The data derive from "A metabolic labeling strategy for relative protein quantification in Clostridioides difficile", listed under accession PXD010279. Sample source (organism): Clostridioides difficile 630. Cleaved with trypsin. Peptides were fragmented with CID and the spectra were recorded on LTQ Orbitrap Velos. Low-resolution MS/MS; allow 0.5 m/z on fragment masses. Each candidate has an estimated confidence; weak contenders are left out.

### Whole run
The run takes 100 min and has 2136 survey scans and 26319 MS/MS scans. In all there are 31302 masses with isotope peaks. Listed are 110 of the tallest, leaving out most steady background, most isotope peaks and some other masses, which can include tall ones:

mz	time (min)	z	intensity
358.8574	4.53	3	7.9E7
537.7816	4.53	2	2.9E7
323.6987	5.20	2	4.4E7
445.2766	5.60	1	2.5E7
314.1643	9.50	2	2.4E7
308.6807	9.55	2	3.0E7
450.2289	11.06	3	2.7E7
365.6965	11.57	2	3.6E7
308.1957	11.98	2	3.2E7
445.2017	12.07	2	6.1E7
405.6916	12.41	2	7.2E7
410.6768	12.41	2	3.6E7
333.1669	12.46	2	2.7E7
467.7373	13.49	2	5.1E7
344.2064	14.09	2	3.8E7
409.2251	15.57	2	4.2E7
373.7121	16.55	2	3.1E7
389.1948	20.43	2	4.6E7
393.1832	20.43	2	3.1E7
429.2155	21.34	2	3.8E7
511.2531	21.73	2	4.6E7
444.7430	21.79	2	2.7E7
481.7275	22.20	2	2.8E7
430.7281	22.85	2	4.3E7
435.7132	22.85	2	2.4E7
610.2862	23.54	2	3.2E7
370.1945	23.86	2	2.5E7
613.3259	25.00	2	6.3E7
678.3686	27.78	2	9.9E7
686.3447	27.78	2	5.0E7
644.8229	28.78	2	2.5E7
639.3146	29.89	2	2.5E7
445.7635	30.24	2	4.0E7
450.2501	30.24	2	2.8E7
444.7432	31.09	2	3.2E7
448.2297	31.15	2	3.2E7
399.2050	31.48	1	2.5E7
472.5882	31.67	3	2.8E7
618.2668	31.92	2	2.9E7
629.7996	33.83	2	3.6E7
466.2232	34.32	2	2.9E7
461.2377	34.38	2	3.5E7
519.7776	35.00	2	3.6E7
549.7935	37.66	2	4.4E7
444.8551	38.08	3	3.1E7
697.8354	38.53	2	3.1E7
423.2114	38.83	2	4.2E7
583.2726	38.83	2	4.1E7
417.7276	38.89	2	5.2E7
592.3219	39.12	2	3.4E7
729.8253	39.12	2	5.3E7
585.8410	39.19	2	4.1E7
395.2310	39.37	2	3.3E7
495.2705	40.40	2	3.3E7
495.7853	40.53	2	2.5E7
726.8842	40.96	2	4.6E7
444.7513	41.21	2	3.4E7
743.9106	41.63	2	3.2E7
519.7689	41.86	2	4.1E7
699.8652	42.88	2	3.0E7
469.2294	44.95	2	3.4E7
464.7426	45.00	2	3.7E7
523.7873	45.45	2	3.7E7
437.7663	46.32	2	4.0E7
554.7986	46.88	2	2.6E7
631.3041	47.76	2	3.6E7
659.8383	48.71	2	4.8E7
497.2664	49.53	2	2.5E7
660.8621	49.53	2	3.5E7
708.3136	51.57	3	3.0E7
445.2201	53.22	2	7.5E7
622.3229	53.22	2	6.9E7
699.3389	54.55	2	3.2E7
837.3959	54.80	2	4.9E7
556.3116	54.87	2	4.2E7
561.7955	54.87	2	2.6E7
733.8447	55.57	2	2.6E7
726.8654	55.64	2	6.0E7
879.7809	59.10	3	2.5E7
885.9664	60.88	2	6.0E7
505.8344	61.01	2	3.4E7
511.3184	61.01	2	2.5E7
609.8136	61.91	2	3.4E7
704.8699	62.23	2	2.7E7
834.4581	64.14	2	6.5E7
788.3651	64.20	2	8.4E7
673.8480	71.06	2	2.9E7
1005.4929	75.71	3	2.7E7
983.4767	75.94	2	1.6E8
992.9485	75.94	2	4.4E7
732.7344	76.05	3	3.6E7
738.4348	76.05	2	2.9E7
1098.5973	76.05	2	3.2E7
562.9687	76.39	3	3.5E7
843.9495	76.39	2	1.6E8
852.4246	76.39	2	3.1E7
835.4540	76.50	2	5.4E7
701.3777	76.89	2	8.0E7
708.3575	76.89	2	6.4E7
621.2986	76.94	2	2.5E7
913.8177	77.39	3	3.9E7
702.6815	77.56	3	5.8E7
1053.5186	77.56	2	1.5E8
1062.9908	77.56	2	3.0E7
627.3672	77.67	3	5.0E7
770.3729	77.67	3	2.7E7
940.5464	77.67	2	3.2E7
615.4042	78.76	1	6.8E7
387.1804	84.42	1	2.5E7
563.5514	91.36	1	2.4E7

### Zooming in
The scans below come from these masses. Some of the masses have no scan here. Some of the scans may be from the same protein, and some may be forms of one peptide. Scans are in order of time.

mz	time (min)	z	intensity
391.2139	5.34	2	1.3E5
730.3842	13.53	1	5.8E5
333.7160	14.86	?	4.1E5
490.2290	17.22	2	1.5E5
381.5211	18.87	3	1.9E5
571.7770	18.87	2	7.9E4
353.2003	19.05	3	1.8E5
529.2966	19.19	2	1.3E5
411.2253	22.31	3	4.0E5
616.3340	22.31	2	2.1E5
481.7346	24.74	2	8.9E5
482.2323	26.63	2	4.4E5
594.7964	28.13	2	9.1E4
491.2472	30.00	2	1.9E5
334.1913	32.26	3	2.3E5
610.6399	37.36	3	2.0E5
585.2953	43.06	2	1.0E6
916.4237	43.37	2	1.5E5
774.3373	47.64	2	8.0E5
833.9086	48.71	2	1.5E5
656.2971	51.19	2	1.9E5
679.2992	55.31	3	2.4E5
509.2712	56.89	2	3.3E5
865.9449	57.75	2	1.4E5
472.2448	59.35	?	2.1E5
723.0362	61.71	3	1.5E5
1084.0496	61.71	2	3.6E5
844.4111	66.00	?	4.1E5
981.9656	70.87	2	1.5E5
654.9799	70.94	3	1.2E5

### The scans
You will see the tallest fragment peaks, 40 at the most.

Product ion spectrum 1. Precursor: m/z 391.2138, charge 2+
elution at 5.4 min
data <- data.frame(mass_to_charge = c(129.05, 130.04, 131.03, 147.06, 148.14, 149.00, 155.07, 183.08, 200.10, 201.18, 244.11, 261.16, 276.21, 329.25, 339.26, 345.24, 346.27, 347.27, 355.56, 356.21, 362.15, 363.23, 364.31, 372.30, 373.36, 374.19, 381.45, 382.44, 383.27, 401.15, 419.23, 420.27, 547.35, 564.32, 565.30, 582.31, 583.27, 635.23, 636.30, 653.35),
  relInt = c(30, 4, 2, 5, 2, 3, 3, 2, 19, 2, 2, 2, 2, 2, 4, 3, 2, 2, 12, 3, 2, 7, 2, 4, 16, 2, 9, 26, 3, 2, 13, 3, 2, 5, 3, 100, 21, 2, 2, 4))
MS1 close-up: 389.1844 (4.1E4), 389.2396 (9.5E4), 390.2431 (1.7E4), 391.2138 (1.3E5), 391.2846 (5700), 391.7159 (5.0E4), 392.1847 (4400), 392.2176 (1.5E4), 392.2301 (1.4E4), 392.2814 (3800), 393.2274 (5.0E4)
Peaks accounted for: 147.06 -> y(1) +K; 261.16 -> y(2) +N; 419.23 -> y(4) +GT; 582.31 -> y(5) +Y; 355.56 -> y(6)(2+) +K; 200.10 -> b(2) +AK; 363.23 -> b(3) +Y; 420.27 -> b(4) +G; 129.05 -> y(1)-18; 564.32 -> y(5)-18; 183.08 -> b(2)-17; 382.44 -> parent-18(2+); 364.31 -> b(3) isotope; 583.27 -> y(5) isotope
Top candidate: AKYGTNK (99%)

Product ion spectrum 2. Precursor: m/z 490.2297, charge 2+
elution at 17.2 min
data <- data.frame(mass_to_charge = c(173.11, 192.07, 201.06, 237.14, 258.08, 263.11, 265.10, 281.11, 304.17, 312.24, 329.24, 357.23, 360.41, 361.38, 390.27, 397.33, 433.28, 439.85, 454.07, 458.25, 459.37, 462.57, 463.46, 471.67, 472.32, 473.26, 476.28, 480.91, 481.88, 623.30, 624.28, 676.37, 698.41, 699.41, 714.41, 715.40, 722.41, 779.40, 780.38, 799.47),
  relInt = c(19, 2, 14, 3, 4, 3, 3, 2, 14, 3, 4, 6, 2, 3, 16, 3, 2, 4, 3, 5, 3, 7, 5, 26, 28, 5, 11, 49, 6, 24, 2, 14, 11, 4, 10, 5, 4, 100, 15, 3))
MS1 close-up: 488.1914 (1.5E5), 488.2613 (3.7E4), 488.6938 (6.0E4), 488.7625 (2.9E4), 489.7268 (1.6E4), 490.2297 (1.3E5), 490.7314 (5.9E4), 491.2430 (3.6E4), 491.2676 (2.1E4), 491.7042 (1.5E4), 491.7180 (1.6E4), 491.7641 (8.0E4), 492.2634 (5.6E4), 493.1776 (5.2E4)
Peaks accounted for: 304.17 -> y(2) +ER; 476.28 -> y(4) +GD; 623.30 -> y(5) +M[+15.9949]; 312.24 -> y(5)(2+); 722.41 -> y(6) +V; 779.40 -> y(7) +G; 390.27 -> y(7)(2+); 439.85 -> y(8)(2+) +V; 201.06 -> b(2) +TV; 258.08 -> b(3) +G; 357.23 -> b(4) +V; 676.37 -> b(7) +M[+15.9949]GD; 458.25 -> y(4)-18; 173.11 -> a(2); 329.24 -> a(4); 480.91 -> parent-18(2+); 624.28 -> y(5) isotope; 780.38 -> y(7) isotope
Top candidate: TVGVM[+15.9949]GDER (99%)

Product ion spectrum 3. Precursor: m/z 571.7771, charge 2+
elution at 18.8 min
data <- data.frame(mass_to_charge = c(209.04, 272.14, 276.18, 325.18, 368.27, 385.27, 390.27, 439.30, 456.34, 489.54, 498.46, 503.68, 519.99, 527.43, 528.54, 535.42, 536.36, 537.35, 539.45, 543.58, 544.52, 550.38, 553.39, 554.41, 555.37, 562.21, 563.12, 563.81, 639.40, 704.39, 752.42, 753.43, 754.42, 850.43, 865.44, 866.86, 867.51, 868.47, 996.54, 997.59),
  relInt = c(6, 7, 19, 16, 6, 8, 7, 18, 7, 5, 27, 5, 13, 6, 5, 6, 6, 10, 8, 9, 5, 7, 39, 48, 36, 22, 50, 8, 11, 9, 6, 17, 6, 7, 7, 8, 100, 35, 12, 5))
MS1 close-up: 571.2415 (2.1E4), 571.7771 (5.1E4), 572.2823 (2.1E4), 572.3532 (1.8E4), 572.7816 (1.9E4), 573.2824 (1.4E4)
Peaks accounted for: 439.30 -> y(3) +YEK; 639.40 -> y(5) +AE; 753.43 -> y(6) +N; 867.51 -> y(7) +N; 498.46 -> y(8)(2+) +K; 390.27 -> b(3) +FKN; 704.39 -> b(6) +NAE; 996.54 -> b(8) +YE; 550.38 -> y(4)-18; 368.27 -> y(6)-18(2+); 276.18 -> y(2) or b(2); 563.12 -> parent-18(2+); 754.42 -> y(6) isotope; 868.47 -> y(7) isotope; 997.59 -> b(8) isotope
Top candidate: FKNNAEYEK (99%)

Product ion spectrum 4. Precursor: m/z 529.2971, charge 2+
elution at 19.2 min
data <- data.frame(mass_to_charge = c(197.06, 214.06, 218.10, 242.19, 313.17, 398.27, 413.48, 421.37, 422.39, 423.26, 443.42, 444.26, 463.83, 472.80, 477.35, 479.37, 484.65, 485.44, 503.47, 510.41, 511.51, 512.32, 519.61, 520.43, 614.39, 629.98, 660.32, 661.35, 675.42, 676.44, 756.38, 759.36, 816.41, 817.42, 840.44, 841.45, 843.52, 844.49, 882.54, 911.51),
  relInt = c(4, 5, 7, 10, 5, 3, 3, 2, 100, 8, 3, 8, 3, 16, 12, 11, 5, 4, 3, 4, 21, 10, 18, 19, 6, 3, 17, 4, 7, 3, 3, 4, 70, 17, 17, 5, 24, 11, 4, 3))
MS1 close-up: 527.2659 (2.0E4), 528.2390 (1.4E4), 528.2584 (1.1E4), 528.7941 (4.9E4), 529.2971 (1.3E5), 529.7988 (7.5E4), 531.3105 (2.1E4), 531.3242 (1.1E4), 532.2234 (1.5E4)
Peaks accounted for: 218.10 -> y(2) +AK; 444.26 -> y(4) +PE; 660.32 -> y(6) +SE; 759.36 -> y(7) +V; 816.41 -> y(8) +G; 472.80 -> y(9)(2+) +K; 242.19 -> b(2) +LK; 398.27 -> b(4) +GV; 614.39 -> b(6) +SE; 840.44 -> b(8) +PE; 911.51 -> b(9) +A; 520.43 -> parent-18(2+); 661.35 -> y(6) isotope; 817.42 -> y(8) isotope; 841.45 -> b(8) isotope
Top candidate: LKGVSEPEAK (99%)

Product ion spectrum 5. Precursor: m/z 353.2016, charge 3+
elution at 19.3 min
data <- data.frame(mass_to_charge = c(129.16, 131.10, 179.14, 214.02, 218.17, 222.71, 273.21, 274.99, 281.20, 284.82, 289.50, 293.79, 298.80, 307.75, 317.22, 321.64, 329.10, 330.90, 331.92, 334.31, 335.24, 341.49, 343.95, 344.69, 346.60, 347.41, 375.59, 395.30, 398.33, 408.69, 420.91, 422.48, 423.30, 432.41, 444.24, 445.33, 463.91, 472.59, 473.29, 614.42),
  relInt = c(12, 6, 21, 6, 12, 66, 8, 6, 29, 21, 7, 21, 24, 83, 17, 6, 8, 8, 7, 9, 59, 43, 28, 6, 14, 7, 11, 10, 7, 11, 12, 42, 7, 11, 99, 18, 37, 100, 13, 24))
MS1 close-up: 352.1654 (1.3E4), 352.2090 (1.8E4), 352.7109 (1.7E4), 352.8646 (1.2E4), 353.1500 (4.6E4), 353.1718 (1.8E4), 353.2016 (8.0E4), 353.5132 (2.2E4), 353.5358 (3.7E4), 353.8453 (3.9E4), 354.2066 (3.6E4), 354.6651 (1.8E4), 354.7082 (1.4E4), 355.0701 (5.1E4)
The same neutral mass as scan 4, at another charge and at about the same time. Recurring here: that scan's b(4), b(6), y(2), y(4) and y(9)(2+).
Peaks accounted for: 218.17 -> y(2) +AK; 444.24 -> y(4) +PE; 222.71 -> y(4)(2+); 330.90 -> y(6)(2+) +SE; 408.69 -> y(8)(2+) +GV; 472.59 -> y(9)(2+) +K; 398.33 -> b(4); 614.42 -> b(6) +SE; 307.75 -> b(6)(2+); 420.91 -> b(8)(2+) +PE; 129.16 -> y(1)-18; 329.10 -> y(3)-18; 321.64 -> y(6)-18(2+); 281.20 -> b(3)-18; 298.80 -> b(6)-18(2+); 445.33 -> y(4) isotope
Top candidate: LKGVSEPEAK (99%)

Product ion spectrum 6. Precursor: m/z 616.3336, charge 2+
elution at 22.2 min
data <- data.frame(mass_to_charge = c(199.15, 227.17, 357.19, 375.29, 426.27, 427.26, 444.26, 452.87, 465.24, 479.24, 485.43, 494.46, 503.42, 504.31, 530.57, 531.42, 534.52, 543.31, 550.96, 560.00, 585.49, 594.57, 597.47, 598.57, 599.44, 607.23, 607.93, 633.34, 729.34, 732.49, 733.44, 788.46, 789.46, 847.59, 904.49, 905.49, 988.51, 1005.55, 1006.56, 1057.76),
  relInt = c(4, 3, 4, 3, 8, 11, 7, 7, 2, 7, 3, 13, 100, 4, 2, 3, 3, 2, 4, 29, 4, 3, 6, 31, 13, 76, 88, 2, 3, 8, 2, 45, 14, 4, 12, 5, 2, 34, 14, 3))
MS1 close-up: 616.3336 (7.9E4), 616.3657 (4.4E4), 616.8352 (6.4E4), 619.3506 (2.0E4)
Peaks accounted for: 375.29 -> y(3) +VTR; 503.42 -> y(4) +K; 732.49 -> y(6) +ND; 847.59 -> y(7) +D; 904.49 -> y(8) +G; 452.87 -> y(8)(2+); 1005.55 -> y(9) +T; 560.00 -> y(10)(2+) +L; 227.17 -> b(2) +IL; 729.34 -> b(7); 1057.76 -> b(10) +KVT; 485.43 -> y(4)-18; 988.51 -> y(9)-17; 494.46 -> y(9)-18(2+); 597.47 -> b(6)-17; 199.15 -> a(2); 607.23 -> parent-18(2+); 504.31 -> y(4) isotope; 733.44 -> y(6) isotope; 905.49 -> y(8) isotope; 1006.56 -> y(9) isotope
Top candidate: ILTGDNDKVTR (99%)

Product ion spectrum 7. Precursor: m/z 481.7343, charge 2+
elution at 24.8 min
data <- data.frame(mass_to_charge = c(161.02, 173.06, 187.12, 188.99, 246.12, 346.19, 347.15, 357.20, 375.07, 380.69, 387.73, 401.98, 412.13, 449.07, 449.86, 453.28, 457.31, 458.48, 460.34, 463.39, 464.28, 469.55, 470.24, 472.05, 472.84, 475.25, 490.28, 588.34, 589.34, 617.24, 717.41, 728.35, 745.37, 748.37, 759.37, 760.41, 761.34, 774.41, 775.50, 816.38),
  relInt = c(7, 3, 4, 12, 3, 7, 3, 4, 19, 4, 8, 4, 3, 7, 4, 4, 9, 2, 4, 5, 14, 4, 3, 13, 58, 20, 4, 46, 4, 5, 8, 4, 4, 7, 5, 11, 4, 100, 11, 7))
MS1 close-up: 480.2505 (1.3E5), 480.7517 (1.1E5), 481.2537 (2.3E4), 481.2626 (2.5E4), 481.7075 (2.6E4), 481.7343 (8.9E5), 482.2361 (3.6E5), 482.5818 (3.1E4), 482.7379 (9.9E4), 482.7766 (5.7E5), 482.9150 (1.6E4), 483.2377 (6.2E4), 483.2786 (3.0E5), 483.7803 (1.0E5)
Peaks accounted for: 346.19 -> y(3) +QAK; 475.25 -> y(4) +E; 588.34 -> y(5) +I; 717.41 -> y(6) +E; 774.41 -> y(7) +G; 387.73 -> y(7)(2+); 453.28 -> y(8)(2+) +M; 188.99 -> b(2) +GM; 246.12 -> b(3) +G; 375.07 -> b(4) +E; 617.24 -> b(6) +IE; 745.37 -> b(7) +Q; 816.38 -> b(8) +A; 457.31 -> y(4)-18; 357.20 -> b(4)-18; 470.24 -> b(5)-18; 728.35 -> b(7)-17; 161.02 -> a(2); 472.84 -> parent-18(2+); 458.48 -> y(4)-18 isotope; 775.50 -> y(7) isotope
Top candidate: GMGEIEQAK (99%)

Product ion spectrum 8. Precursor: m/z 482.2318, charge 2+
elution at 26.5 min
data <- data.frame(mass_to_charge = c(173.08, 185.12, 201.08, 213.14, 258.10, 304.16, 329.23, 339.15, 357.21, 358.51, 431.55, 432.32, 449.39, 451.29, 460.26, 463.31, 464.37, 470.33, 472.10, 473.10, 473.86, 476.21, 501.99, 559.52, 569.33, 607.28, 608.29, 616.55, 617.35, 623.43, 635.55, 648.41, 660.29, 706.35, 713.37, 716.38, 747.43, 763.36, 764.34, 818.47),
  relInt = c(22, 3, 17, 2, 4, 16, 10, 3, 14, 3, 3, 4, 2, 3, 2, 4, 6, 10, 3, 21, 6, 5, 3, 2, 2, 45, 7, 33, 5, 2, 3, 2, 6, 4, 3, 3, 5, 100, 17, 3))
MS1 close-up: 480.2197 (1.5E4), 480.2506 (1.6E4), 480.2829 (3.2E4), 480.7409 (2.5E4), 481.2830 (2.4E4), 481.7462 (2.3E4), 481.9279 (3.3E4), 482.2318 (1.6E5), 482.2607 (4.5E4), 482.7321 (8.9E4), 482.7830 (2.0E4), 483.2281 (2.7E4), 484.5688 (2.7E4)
Against scan 2, the neutral mass is about 16.00 Da lighter. The peaks in common include scan 2's b(2), b(3), b(4), y(2) and y(4). Moved by the same mass: scan 2's b(7) to 660.29, y(5) to 607.28, y(6) to 706.35, y(7) to 763.36.
Peaks accounted for: 304.16 -> y(2) +ER; 476.21 -> y(4) +GD; 607.28 -> y(5) +M; 706.35 -> y(6) +V; 763.36 -> y(7) +G; 201.08 -> b(2) +TV; 258.10 -> b(3) +G; 357.21 -> b(4) +V; 660.29 -> b(7) +MGD; 339.15 -> b(4)-18; 470.33 -> b(5)-18; 173.08 -> a(2); 329.23 -> a(4); 460.26 -> a(5); 473.10 -> parent-18(2+); 608.29 -> y(5) isotope; 764.34 -> y(7) isotope
Top candidate: TVGVMGDER (99%)

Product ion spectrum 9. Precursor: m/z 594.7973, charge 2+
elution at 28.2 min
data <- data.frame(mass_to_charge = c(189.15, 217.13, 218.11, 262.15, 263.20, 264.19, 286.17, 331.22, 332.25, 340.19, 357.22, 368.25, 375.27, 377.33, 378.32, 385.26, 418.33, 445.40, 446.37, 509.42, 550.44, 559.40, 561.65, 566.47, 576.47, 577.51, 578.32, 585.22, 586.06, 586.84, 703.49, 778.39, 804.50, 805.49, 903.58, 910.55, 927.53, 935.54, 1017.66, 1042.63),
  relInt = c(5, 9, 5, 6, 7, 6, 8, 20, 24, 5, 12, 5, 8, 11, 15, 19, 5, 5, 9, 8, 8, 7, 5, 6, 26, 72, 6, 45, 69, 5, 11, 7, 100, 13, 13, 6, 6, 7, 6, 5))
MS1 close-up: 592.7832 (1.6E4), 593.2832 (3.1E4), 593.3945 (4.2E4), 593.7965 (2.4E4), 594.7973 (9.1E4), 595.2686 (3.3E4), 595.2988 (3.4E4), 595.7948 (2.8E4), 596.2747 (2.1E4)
Peaks accounted for: 262.15 -> y(2) +DK; 375.27 -> y(3) +I; 703.49 -> y(6) +NDV; 804.50 -> y(7) +T; 903.58 -> y(8) +V; 1017.66 -> y(9) +N; 509.42 -> y(9)(2+); 566.47 -> y(10)(2+) +N; 286.17 -> b(3) +GNN; 385.26 -> b(4) +V; 927.53 -> b(9); 1042.63 -> b(10) +D; 368.25 -> b(4)-17; 910.55 -> b(9)-17; 357.22 -> a(4); 586.06 -> parent-18(2+); 805.49 -> y(7) isotope
Top candidate: GNNVTNDVIDK (99%)

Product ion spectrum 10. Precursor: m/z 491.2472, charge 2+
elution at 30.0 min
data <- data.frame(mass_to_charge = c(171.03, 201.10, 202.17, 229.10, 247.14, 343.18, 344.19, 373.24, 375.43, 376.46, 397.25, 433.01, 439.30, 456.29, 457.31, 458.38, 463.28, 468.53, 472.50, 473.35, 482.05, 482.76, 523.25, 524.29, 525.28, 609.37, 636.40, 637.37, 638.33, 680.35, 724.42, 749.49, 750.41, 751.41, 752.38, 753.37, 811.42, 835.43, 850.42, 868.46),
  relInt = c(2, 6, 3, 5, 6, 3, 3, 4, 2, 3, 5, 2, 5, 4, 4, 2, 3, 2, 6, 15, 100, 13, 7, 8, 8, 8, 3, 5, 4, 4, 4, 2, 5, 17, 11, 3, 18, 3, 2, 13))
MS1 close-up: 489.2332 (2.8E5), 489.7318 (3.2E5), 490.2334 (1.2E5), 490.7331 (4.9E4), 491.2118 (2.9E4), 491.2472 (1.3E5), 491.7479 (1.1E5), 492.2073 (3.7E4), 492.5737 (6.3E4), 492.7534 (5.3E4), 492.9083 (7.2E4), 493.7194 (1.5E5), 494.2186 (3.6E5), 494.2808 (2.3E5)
Peaks accounted for: 439.30 -> y(3) +YEK; 609.37 -> y(5) +GI; 724.42 -> y(6) +D; 811.42 -> y(7) +S; 868.46 -> y(8) +G; 171.03 -> b(2) +LG; 373.24 -> b(4) +SD; 835.43 -> b(8); 850.42 -> y(8)-18; 482.05 -> parent-18(2+)
Top candidate: LGSDGIYEK (99%)

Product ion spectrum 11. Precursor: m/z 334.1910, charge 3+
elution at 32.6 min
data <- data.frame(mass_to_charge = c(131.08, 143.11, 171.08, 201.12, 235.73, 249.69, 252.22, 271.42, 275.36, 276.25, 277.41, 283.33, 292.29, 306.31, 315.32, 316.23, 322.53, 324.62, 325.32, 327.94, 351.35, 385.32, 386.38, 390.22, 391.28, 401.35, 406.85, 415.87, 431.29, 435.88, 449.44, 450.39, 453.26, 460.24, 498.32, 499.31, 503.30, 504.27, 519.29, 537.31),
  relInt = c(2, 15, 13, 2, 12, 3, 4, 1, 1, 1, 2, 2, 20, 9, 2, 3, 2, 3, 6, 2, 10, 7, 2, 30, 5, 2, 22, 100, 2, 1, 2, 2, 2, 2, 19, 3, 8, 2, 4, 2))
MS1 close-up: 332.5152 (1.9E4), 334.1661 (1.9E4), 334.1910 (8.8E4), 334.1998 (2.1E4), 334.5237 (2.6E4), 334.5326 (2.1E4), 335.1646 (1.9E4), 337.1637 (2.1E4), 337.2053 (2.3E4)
Peaks accounted for: no assignments
Top candidate: no reliable match

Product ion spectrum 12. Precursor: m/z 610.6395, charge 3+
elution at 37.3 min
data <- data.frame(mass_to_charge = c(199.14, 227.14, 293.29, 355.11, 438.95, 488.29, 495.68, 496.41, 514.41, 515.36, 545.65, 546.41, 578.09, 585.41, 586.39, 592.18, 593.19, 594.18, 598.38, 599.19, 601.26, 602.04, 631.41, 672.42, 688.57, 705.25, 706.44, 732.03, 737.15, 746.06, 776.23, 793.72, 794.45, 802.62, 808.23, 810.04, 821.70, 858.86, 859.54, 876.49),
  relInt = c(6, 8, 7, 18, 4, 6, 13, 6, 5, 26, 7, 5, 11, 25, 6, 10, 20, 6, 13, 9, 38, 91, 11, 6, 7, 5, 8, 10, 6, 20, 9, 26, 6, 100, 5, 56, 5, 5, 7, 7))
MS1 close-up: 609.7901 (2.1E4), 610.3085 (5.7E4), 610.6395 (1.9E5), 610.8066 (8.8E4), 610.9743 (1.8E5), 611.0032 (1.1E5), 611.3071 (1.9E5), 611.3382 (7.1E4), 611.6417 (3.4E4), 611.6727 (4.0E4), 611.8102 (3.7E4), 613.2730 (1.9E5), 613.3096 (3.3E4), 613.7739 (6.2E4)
Peaks accounted for: 488.29 -> y(4); 585.41 -> y(5) +P; 293.29 -> y(5)(2+); 672.42 -> y(6) +S; 631.41 -> y(11)(2+); 746.06 -> y(13)(2+) +ND; 802.62 -> y(14)(2+) +I; 858.86 -> y(15)(2+) +I; 227.14 -> b(2) +II; 794.45 -> b(7)-18; 199.14 -> a(2); 776.23 -> b(14)-18(2+) or b(14)-17(2+); 586.39 -> y(5) isotope
Top candidate: IIINDKDMTNSPPESR (99%)

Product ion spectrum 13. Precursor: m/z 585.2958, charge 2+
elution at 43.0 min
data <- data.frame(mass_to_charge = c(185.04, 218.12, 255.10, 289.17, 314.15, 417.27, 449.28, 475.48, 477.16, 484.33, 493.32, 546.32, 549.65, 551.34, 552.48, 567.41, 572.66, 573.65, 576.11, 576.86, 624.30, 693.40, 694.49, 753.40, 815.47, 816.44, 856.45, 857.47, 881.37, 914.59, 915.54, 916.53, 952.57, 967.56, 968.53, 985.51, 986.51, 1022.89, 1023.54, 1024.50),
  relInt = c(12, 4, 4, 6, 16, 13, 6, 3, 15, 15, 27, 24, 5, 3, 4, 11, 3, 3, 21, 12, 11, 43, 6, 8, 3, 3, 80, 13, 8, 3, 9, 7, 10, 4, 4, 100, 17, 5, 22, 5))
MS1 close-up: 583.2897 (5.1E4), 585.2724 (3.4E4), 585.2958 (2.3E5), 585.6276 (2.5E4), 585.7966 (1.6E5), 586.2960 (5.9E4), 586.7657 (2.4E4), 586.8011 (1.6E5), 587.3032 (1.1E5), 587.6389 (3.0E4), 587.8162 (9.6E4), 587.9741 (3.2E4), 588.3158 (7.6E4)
Peaks accounted for: 218.12 -> y(2) +AK; 289.17 -> y(3) +A; 417.27 -> y(4) +Q; 546.32 -> y(5) +E; 693.40 -> y(6) +F; 856.45 -> y(7) +Y; 985.51 -> y(8) +E; 493.32 -> y(8)(2+); 185.04 -> b(2) +AI; 314.15 -> b(3) +E; 477.16 -> b(4) +Y; 624.30 -> b(5) +F; 753.40 -> b(6) +E; 881.37 -> b(7) +Q; 952.57 -> b(8) +A; 1023.54 -> b(9) +A; 967.56 -> y(8)-18; 968.53 -> y(8)-17; 484.33 -> y(8)-18(2+); 449.28 -> a(4); 576.11 -> parent-18(2+); 694.49 -> y(6) isotope; 857.47 -> y(7) isotope; 986.51 -> y(8) isotope; 1024.50 -> b(9) isotope
Top candidate: AIEYFEQAAK (99%)

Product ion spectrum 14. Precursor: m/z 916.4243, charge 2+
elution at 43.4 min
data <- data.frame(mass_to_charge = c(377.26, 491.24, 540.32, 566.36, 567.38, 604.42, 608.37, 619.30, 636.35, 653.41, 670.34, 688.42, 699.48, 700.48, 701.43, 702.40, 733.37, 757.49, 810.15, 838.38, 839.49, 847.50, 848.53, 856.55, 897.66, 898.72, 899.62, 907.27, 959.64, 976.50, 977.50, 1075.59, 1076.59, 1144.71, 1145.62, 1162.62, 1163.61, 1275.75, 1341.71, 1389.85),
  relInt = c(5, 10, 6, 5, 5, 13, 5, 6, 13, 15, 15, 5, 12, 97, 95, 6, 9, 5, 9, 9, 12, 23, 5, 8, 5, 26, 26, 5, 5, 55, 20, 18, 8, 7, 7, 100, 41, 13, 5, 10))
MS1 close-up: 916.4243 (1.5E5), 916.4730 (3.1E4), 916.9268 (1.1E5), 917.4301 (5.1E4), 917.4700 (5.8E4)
Peaks accounted for: 377.26 -> y(3) +DSR; 491.24 -> y(4) +N; 604.42 -> y(5) +L; 733.37 -> y(6) +E; 847.50 -> y(7) +N; 976.50 -> y(8) +E; 1075.59 -> y(9) +V; 1162.62 -> y(10) +S; 1275.75 -> y(11) +I; 1389.85 -> y(12) +N; 810.15 -> y(14)(2+) +ND; 670.34 -> b(6); 757.49 -> b(7) +S; 856.55 -> b(8) +V; 1341.71 -> b(12); 959.64 -> y(8)-17; 1144.71 -> y(10)-18; 1145.62 -> y(10)-17; 540.32 -> b(5)-17; 653.41 -> b(6)-17; 838.38 -> b(8)-18; 839.49 -> b(8)-17; 848.53 -> y(7) isotope; 977.50 -> y(8) isotope; 1076.59 -> y(9) isotope; 1163.61 -> y(10) isotope
Top candidate: VNNDNISVENELNDSR (99%)

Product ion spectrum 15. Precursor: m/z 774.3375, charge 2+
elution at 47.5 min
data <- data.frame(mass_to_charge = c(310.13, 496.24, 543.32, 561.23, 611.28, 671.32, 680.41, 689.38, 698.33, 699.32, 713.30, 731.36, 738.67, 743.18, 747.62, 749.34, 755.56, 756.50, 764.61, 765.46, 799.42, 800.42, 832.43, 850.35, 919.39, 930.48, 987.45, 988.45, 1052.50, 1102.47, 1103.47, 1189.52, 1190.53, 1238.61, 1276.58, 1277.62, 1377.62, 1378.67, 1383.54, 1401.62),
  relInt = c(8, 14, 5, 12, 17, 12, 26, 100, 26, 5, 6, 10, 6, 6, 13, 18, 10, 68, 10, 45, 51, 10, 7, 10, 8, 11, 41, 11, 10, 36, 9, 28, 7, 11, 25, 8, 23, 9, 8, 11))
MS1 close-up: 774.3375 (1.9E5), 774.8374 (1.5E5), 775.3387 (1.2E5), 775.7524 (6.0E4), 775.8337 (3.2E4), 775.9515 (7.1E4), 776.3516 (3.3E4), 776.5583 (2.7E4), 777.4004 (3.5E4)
Peaks accounted for: 310.13 -> y(2) +YK; 496.24 -> y(3) +W; 611.28 -> y(4) +D; 698.33 -> y(5) +S; 799.42 -> y(6) +T; 930.48 -> y(7) +M; 987.45 -> y(8) +G; 1102.47 -> y(9) +D; 1189.52 -> y(10) +S; 1276.58 -> y(11) +S; 1377.62 -> y(12) +T; 689.38 -> y(12)(2+); 738.67 -> y(13)(2+) +V; 561.23 -> b(6); 749.34 -> b(8) +GM; 850.35 -> b(9) +T; 1052.50 -> b(11) +SD; 1238.61 -> b(12) +W; 1401.62 -> b(13) +Y; 543.32 -> b(6)-18; 731.36 -> b(8)-18; 832.43 -> b(9)-18; 919.39 -> b(10)-18; 1383.54 -> b(13)-18; 680.41 -> y(5)-18 or y(12)-18(2+); 765.46 -> parent-18(2+); 699.32 -> y(5) isotope; 800.42 -> y(6) isotope; 988.45 -> y(8) isotope; 1103.47 -> y(9) isotope; 1190.53 -> y(10) isotope; 1277.62 -> y(11) isotope; 1378.67 -> y(12) isotope
Top candidate: AVTSSDGMTSDWYK (99%)

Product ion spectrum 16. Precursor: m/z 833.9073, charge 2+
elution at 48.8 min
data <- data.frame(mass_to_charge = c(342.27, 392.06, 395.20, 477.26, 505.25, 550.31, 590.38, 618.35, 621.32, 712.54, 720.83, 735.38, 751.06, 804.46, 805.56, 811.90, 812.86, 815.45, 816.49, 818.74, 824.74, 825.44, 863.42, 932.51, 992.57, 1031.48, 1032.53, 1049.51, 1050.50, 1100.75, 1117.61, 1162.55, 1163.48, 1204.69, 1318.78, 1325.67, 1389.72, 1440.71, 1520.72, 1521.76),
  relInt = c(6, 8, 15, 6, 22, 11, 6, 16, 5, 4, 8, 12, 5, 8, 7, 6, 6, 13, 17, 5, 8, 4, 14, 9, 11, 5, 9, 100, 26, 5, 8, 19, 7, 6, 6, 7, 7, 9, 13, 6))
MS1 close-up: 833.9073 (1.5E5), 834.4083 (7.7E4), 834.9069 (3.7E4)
Peaks accounted for: 550.31 -> y(5); 621.32 -> y(6) +A; 735.38 -> y(7) +N; 863.42 -> y(8) +Q; 992.57 -> y(9) +E; 1049.51 -> y(10) +G; 1162.55 -> y(11) +I; 1325.67 -> y(12) +Y; 1440.71 -> y(13) +D; 720.83 -> y(13)(2+); 342.27 -> b(3) +LID; 505.25 -> b(4) +Y; 618.35 -> b(5) +I; 804.46 -> b(7) +GE; 932.51 -> b(8) +Q; 1117.61 -> b(10) +NA; 1204.69 -> b(11) +S; 1318.78 -> b(12) +N; 1389.72 -> b(13) +A; 1520.72 -> b(14) +M; 1031.48 -> y(10)-18; 1032.53 -> y(10)-17; 477.26 -> a(4); 590.38 -> a(5); 1050.50 -> y(10) isotope; 1163.48 -> y(11) isotope; 1521.76 -> b(14) isotope
Top candidate: LIDYIGEQNASNAMK (99%)

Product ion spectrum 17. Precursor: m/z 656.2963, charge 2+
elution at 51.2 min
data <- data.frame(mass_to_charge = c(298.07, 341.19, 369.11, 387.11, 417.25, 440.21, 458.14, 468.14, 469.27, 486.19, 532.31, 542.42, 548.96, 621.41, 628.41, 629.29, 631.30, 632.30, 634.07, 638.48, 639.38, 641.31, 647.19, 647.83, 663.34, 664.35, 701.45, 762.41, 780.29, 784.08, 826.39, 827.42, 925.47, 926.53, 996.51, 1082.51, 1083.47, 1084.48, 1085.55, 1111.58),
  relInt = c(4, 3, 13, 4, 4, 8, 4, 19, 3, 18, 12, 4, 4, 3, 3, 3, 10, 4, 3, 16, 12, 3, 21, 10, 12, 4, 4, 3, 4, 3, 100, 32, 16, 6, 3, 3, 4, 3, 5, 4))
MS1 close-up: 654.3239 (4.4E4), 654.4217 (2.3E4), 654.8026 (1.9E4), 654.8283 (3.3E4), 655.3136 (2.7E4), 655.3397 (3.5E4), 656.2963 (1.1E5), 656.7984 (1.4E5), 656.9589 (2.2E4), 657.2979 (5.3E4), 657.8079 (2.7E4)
Peaks accounted for: 417.25 -> y(3) +ELR; 532.31 -> y(4) +D; 663.34 -> y(5) +M; 826.39 -> y(6) +Y; 925.47 -> y(7) +V; 996.51 -> y(8) +A; 1111.58 -> y(9) +D; 387.11 -> b(4); 486.19 -> b(5) +V; 780.29 -> b(7) +YM; 298.07 -> b(3)-18; 369.11 -> b(4)-18; 468.14 -> b(5)-18; 631.30 -> b(6)-18; 762.41 -> b(7)-18; 621.41 -> a(6); 647.19 -> parent-18(2+); 469.27 -> b(5)-18 isotope; 664.35 -> y(5) isotope; 827.42 -> y(6) isotope; 926.53 -> y(7) isotope
Top candidate: EADAVYMDELR (99%)

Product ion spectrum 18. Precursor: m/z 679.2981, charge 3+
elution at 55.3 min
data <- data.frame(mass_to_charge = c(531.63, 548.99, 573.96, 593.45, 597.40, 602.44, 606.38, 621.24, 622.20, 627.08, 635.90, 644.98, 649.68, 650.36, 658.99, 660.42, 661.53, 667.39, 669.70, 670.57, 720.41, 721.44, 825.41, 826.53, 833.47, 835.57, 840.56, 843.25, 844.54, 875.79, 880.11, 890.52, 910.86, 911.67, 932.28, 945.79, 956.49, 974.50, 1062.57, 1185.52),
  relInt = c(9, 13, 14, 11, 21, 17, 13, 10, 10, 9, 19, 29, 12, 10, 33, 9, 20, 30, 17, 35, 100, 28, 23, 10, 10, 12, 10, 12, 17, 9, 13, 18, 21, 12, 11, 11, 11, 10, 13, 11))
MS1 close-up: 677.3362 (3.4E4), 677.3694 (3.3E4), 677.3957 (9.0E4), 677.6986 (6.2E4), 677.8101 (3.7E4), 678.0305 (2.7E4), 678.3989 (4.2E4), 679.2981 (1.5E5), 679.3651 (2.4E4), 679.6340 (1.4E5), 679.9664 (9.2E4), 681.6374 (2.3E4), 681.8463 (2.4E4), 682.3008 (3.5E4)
Peaks accounted for: 606.38 -> y(6); 720.41 -> y(7) +N; 833.47 -> y(8) +I; 890.52 -> y(9) +G; 1062.57 -> y(11) +GD; 597.40 -> y(12)(2+) +M; 670.57 -> y(13)(2+) +F; 974.50 -> b(9); 573.96 -> b(11)(2+) +GD; 602.44 -> b(12)(2+) +G; 658.99 -> b(13)(2+) +I; 844.54 -> b(17)(2+); 880.11 -> b(18)(2+) +A; 825.41 -> b(8)-18; 956.49 -> b(9)-18; 1185.52 -> b(12)-18; 593.45 -> b(12)-18(2+); 835.57 -> b(17)-18(2+); 721.44 -> y(7) isotope; 826.53 -> b(8)-18 isotope
Top candidate: EN[+0.9840]GHTVGFMGDGINDAAAMK (90%)

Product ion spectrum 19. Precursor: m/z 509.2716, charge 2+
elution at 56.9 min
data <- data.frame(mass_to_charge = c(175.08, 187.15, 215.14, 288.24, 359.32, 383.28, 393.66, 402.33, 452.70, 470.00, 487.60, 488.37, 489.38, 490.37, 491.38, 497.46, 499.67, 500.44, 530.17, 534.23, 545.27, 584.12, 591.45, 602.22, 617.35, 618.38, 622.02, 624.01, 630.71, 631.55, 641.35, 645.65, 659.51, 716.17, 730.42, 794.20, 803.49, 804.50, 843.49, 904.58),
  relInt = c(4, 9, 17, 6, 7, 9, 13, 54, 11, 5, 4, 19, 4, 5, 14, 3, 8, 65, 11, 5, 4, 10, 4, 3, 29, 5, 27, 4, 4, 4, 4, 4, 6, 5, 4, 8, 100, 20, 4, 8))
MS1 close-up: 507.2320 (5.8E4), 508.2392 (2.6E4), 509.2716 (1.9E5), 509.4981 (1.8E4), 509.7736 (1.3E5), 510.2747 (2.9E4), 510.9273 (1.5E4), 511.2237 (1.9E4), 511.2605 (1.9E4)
Peaks accounted for: 175.08 -> y(1) +R; 288.24 -> y(2) +L; 359.32 -> y(3) +A; 488.37 -> y(4) +E; 617.35 -> y(5) +E; 803.49 -> y(6) +W; 402.33 -> y(6)(2+); 904.58 -> y(7) +T; 452.70 -> y(7)(2+); 215.14 -> b(2) +LT; 530.17 -> b(4) +WE; 659.51 -> b(5) +E; 730.42 -> b(6) +A; 843.49 -> b(7) +L; 383.28 -> b(3)-18; 641.35 -> b(5)-18; 187.15 -> a(2); 500.44 -> parent-18(2+); 489.38 -> y(4) isotope; 618.38 -> y(5) isotope; 804.50 -> y(6) isotope
Top candidate: LTWEEALR (99%)

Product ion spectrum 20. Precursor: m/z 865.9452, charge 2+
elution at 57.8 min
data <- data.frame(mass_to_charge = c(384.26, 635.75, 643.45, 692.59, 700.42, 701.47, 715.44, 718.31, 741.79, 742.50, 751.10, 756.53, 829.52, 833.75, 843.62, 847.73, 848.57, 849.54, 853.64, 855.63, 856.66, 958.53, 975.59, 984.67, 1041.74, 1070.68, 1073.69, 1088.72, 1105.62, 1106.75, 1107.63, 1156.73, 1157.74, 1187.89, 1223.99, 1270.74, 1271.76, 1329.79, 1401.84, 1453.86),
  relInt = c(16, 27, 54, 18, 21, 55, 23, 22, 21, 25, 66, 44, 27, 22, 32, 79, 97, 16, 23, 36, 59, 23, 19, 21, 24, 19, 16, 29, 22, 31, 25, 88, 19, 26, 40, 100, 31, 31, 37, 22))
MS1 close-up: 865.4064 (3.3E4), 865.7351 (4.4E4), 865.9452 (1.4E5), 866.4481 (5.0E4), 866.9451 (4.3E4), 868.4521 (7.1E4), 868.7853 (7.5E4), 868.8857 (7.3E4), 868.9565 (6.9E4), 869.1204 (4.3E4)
Peaks accounted for: 643.45 -> y(6); 756.53 -> y(7) +I; 855.63 -> y(8) +V; 984.67 -> y(9) +E; 1041.74 -> y(10) +G; 1156.73 -> y(11) +N[+0.9840]; 1270.74 -> y(12) +N; 1401.84 -> y(13) +M; 701.47 -> y(13)(2+); 751.10 -> y(14)(2+) +V; 975.59 -> b(9); 1088.72 -> b(10) +I; 1329.79 -> b(12) +QI; 384.26 -> y(4)-18; 692.59 -> y(13)-18(2+); 958.53 -> b(9)-17; 1070.68 -> b(10)-18; 856.66 -> parent-18(2+); 1157.74 -> y(11) isotope; 1271.76 -> y(12) isotope
Top candidate: MVVMNN[+0.9840]GEVIQIGTPK (98%)

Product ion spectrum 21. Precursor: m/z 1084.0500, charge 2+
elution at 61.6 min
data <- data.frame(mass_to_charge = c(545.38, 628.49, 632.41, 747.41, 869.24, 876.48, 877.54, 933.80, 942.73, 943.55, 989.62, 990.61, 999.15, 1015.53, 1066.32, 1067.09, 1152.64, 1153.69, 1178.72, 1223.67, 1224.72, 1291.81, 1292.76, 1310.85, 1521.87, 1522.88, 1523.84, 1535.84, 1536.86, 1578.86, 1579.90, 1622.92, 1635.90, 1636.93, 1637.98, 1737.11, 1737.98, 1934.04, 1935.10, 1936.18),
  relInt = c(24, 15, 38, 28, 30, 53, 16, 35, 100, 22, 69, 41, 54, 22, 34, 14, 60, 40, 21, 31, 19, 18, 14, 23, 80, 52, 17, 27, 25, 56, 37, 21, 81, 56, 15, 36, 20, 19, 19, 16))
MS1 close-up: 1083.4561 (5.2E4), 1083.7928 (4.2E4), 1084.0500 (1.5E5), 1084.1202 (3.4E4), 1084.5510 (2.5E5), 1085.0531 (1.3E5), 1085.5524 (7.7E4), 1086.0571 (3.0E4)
Peaks accounted for: 545.38 -> y(5); 632.41 -> y(6) +S; 747.41 -> y(7) +D; 876.48 -> y(8) +E; 989.62 -> y(9) +L; 1152.64 -> y(10) +Y; 1223.67 -> y(11) +A; 1310.85 -> y(12) +S; 1521.87 -> y(14) +PN; 1578.86 -> y(15) +G; 1635.90 -> y(16) +G; 869.24 -> y(17)(2+) +T; 942.73 -> y(18)(2+) +F; 999.15 -> y(19)(2+) +I; 1015.53 -> b(11); 1178.72 -> b(12) +Y; 1291.81 -> b(13) +L; 1535.84 -> b(15) +ED; 1622.92 -> b(16) +S; 1934.04 -> b(19) +PTI; 628.49 -> b(7)-18; 877.54 -> y(8) isotope; 990.61 -> y(9) isotope; 1153.69 -> y(10) isotope; 1224.72 -> y(11) isotope; 1522.88 -> y(14) isotope; 1536.86 -> b(15) isotope; 1579.90 -> y(15) isotope; 1636.93 -> y(16) isotope; 1935.10 -> b(19) isotope
Top candidate: GIIFTGGPNSAYLEDSPTISK (99%)

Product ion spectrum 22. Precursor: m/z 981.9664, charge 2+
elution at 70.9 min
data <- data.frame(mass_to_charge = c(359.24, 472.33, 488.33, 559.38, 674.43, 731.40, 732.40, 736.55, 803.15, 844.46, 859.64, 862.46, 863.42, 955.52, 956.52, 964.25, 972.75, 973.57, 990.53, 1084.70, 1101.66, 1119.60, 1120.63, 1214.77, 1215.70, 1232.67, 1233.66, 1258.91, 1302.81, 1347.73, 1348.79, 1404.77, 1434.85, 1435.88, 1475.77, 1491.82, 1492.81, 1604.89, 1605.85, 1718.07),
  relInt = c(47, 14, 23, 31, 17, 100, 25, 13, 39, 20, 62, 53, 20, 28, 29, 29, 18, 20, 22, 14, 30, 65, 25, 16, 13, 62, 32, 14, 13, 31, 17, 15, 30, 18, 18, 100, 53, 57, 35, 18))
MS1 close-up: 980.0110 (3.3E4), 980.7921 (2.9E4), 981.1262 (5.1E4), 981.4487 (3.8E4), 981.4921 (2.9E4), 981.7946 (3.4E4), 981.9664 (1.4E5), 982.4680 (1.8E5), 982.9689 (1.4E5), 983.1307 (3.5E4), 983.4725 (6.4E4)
Peaks accounted for: 488.33 -> y(4); 559.38 -> y(5) +A; 674.43 -> y(6) +D; 862.46 -> y(8) +MG; 990.53 -> y(9) +Q; 1119.60 -> y(10) +E; 1232.67 -> y(11) +L; 1347.73 -> y(12) +D; 1434.85 -> y(13) +S; 1491.82 -> y(14) +G; 1604.89 -> y(15) +L; 803.15 -> y(15)(2+); 859.64 -> y(16)(2+) +L; 472.33 -> b(4); 844.46 -> b(8); 1101.66 -> b(10) +EQ; 1404.77 -> b(13) +MGD; 1475.77 -> b(14) +A; 955.52 -> b(9)-18; 956.52 -> b(9)-17; 1084.70 -> b(10)-17; 359.24 -> b(3) or y(3); 731.40 -> y(7) or b(7); 1214.77 -> b(11)-18 or y(11)-18; 863.42 -> y(8) isotope; 1120.63 -> y(10) isotope; 1233.66 -> y(11) isotope; 1348.79 -> y(12) isotope; 1435.88 -> y(13) isotope; 1492.81 -> y(14) isotope; 1605.85 -> y(15) isotope
Top candidate: NMLLGSDLEQMGDAELAR (99%)

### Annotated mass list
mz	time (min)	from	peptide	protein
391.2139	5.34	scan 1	AKYGTNK	mgtA
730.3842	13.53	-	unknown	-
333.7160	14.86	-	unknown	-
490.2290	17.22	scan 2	TVGVM[+15.9949]GDER	guaA
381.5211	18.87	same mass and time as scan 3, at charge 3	FKNNAEYEK	Tetratricopeptide repeat protein (Q189R1)
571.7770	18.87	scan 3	FKNNAEYEK	Tetratricopeptide repeat protein (Q189R1)
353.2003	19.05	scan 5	LKGVSEPEAK	guaA
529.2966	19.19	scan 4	LKGVSEPEAK	guaA
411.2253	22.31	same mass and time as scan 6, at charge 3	ILTGDNDKVTR	mgtA
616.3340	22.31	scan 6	ILTGDNDKVTR	mgtA
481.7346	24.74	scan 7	GMGEIEQAK	Tetratricopeptide repeat protein (Q189R1)
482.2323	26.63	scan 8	TVGVMGDER	guaA
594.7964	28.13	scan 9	GNNVTNDVIDK	DNA polymerase III subunit delta (Q182G0)
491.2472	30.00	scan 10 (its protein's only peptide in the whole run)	LGSDGIYEK	oppA (rests on one peptide)
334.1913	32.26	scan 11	unknown	-
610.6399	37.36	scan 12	IIINDKDMTNSPPESR	ABC-type quaternary amine transporter (Q181C6)
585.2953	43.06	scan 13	AIEYFEQAAK	Tetratricopeptide repeat protein (Q189R1)
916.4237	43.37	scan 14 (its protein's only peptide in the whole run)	VNNDNISVENELNDSR	treA (rests on one peptide)
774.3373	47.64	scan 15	AVTSSDGMTSDWYK	guaA
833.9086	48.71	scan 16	LIDYIGEQNASNAMK	DNA polymerase III subunit delta (Q182G0)
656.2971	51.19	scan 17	EADAVYMDELR	guaA
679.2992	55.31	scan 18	EN[+0.9840]GHTVGFMGDGINDAAAMK	mgtA
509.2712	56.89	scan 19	LTWEEALR	Tetratricopeptide repeat protein (Q189R1)
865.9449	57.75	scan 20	MVVMNN[+0.9840]GEVIQIGTPK	ABC-type quaternary amine transporter (Q181C6)
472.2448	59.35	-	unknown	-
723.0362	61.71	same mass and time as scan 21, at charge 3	GIIFTGGPNSAYLEDSPTISK	guaA
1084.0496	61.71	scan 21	GIIFTGGPNSAYLEDSPTISK	guaA
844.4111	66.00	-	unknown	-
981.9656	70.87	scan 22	NMLLGSDLEQMGDAELAR	mgtA
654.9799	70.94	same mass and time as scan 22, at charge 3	NMLLGSDLEQMGDAELAR	mgtA

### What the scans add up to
- Scans 1, 6, 18 and 22: 4 peptides of Magnesium-transporting ATPase, P-type 1 (mgtA, Q180M0). These scans cover residues 59-65, 566-576, 588-605 and 630-649 of its 921 residues.
- Scans 2, 4, 5, 8, 15, 17 and 21: 5 peptides of GMP synthase [glutamine-hydrolyzing] (guaA, Q18CT8). These scans cover residues 49-69, 286-295, 412-422, 442-450 and 460-473 of its 511 residues.
- Scans 3, 7, 13 and 19: 4 peptides of Tetratricopeptide repeat protein (CD630_07140, Q189R1). These scans cover residues 80-88, 205-212, 278-286 and 319-328 of its 380 residues.
- Scans 9 and 16: 2 peptides of DNA polymerase III subunit delta (CD630_24740, Q182G0). These scans cover residues 187-197 and 210-224 of its 330 residues.
- Scans 12 and 20: 2 peptides of ABC-type quaternary amine transporter (CD630_35270, Q181C6). These scans cover residues 60-75 and 204-219 of its 331 residues.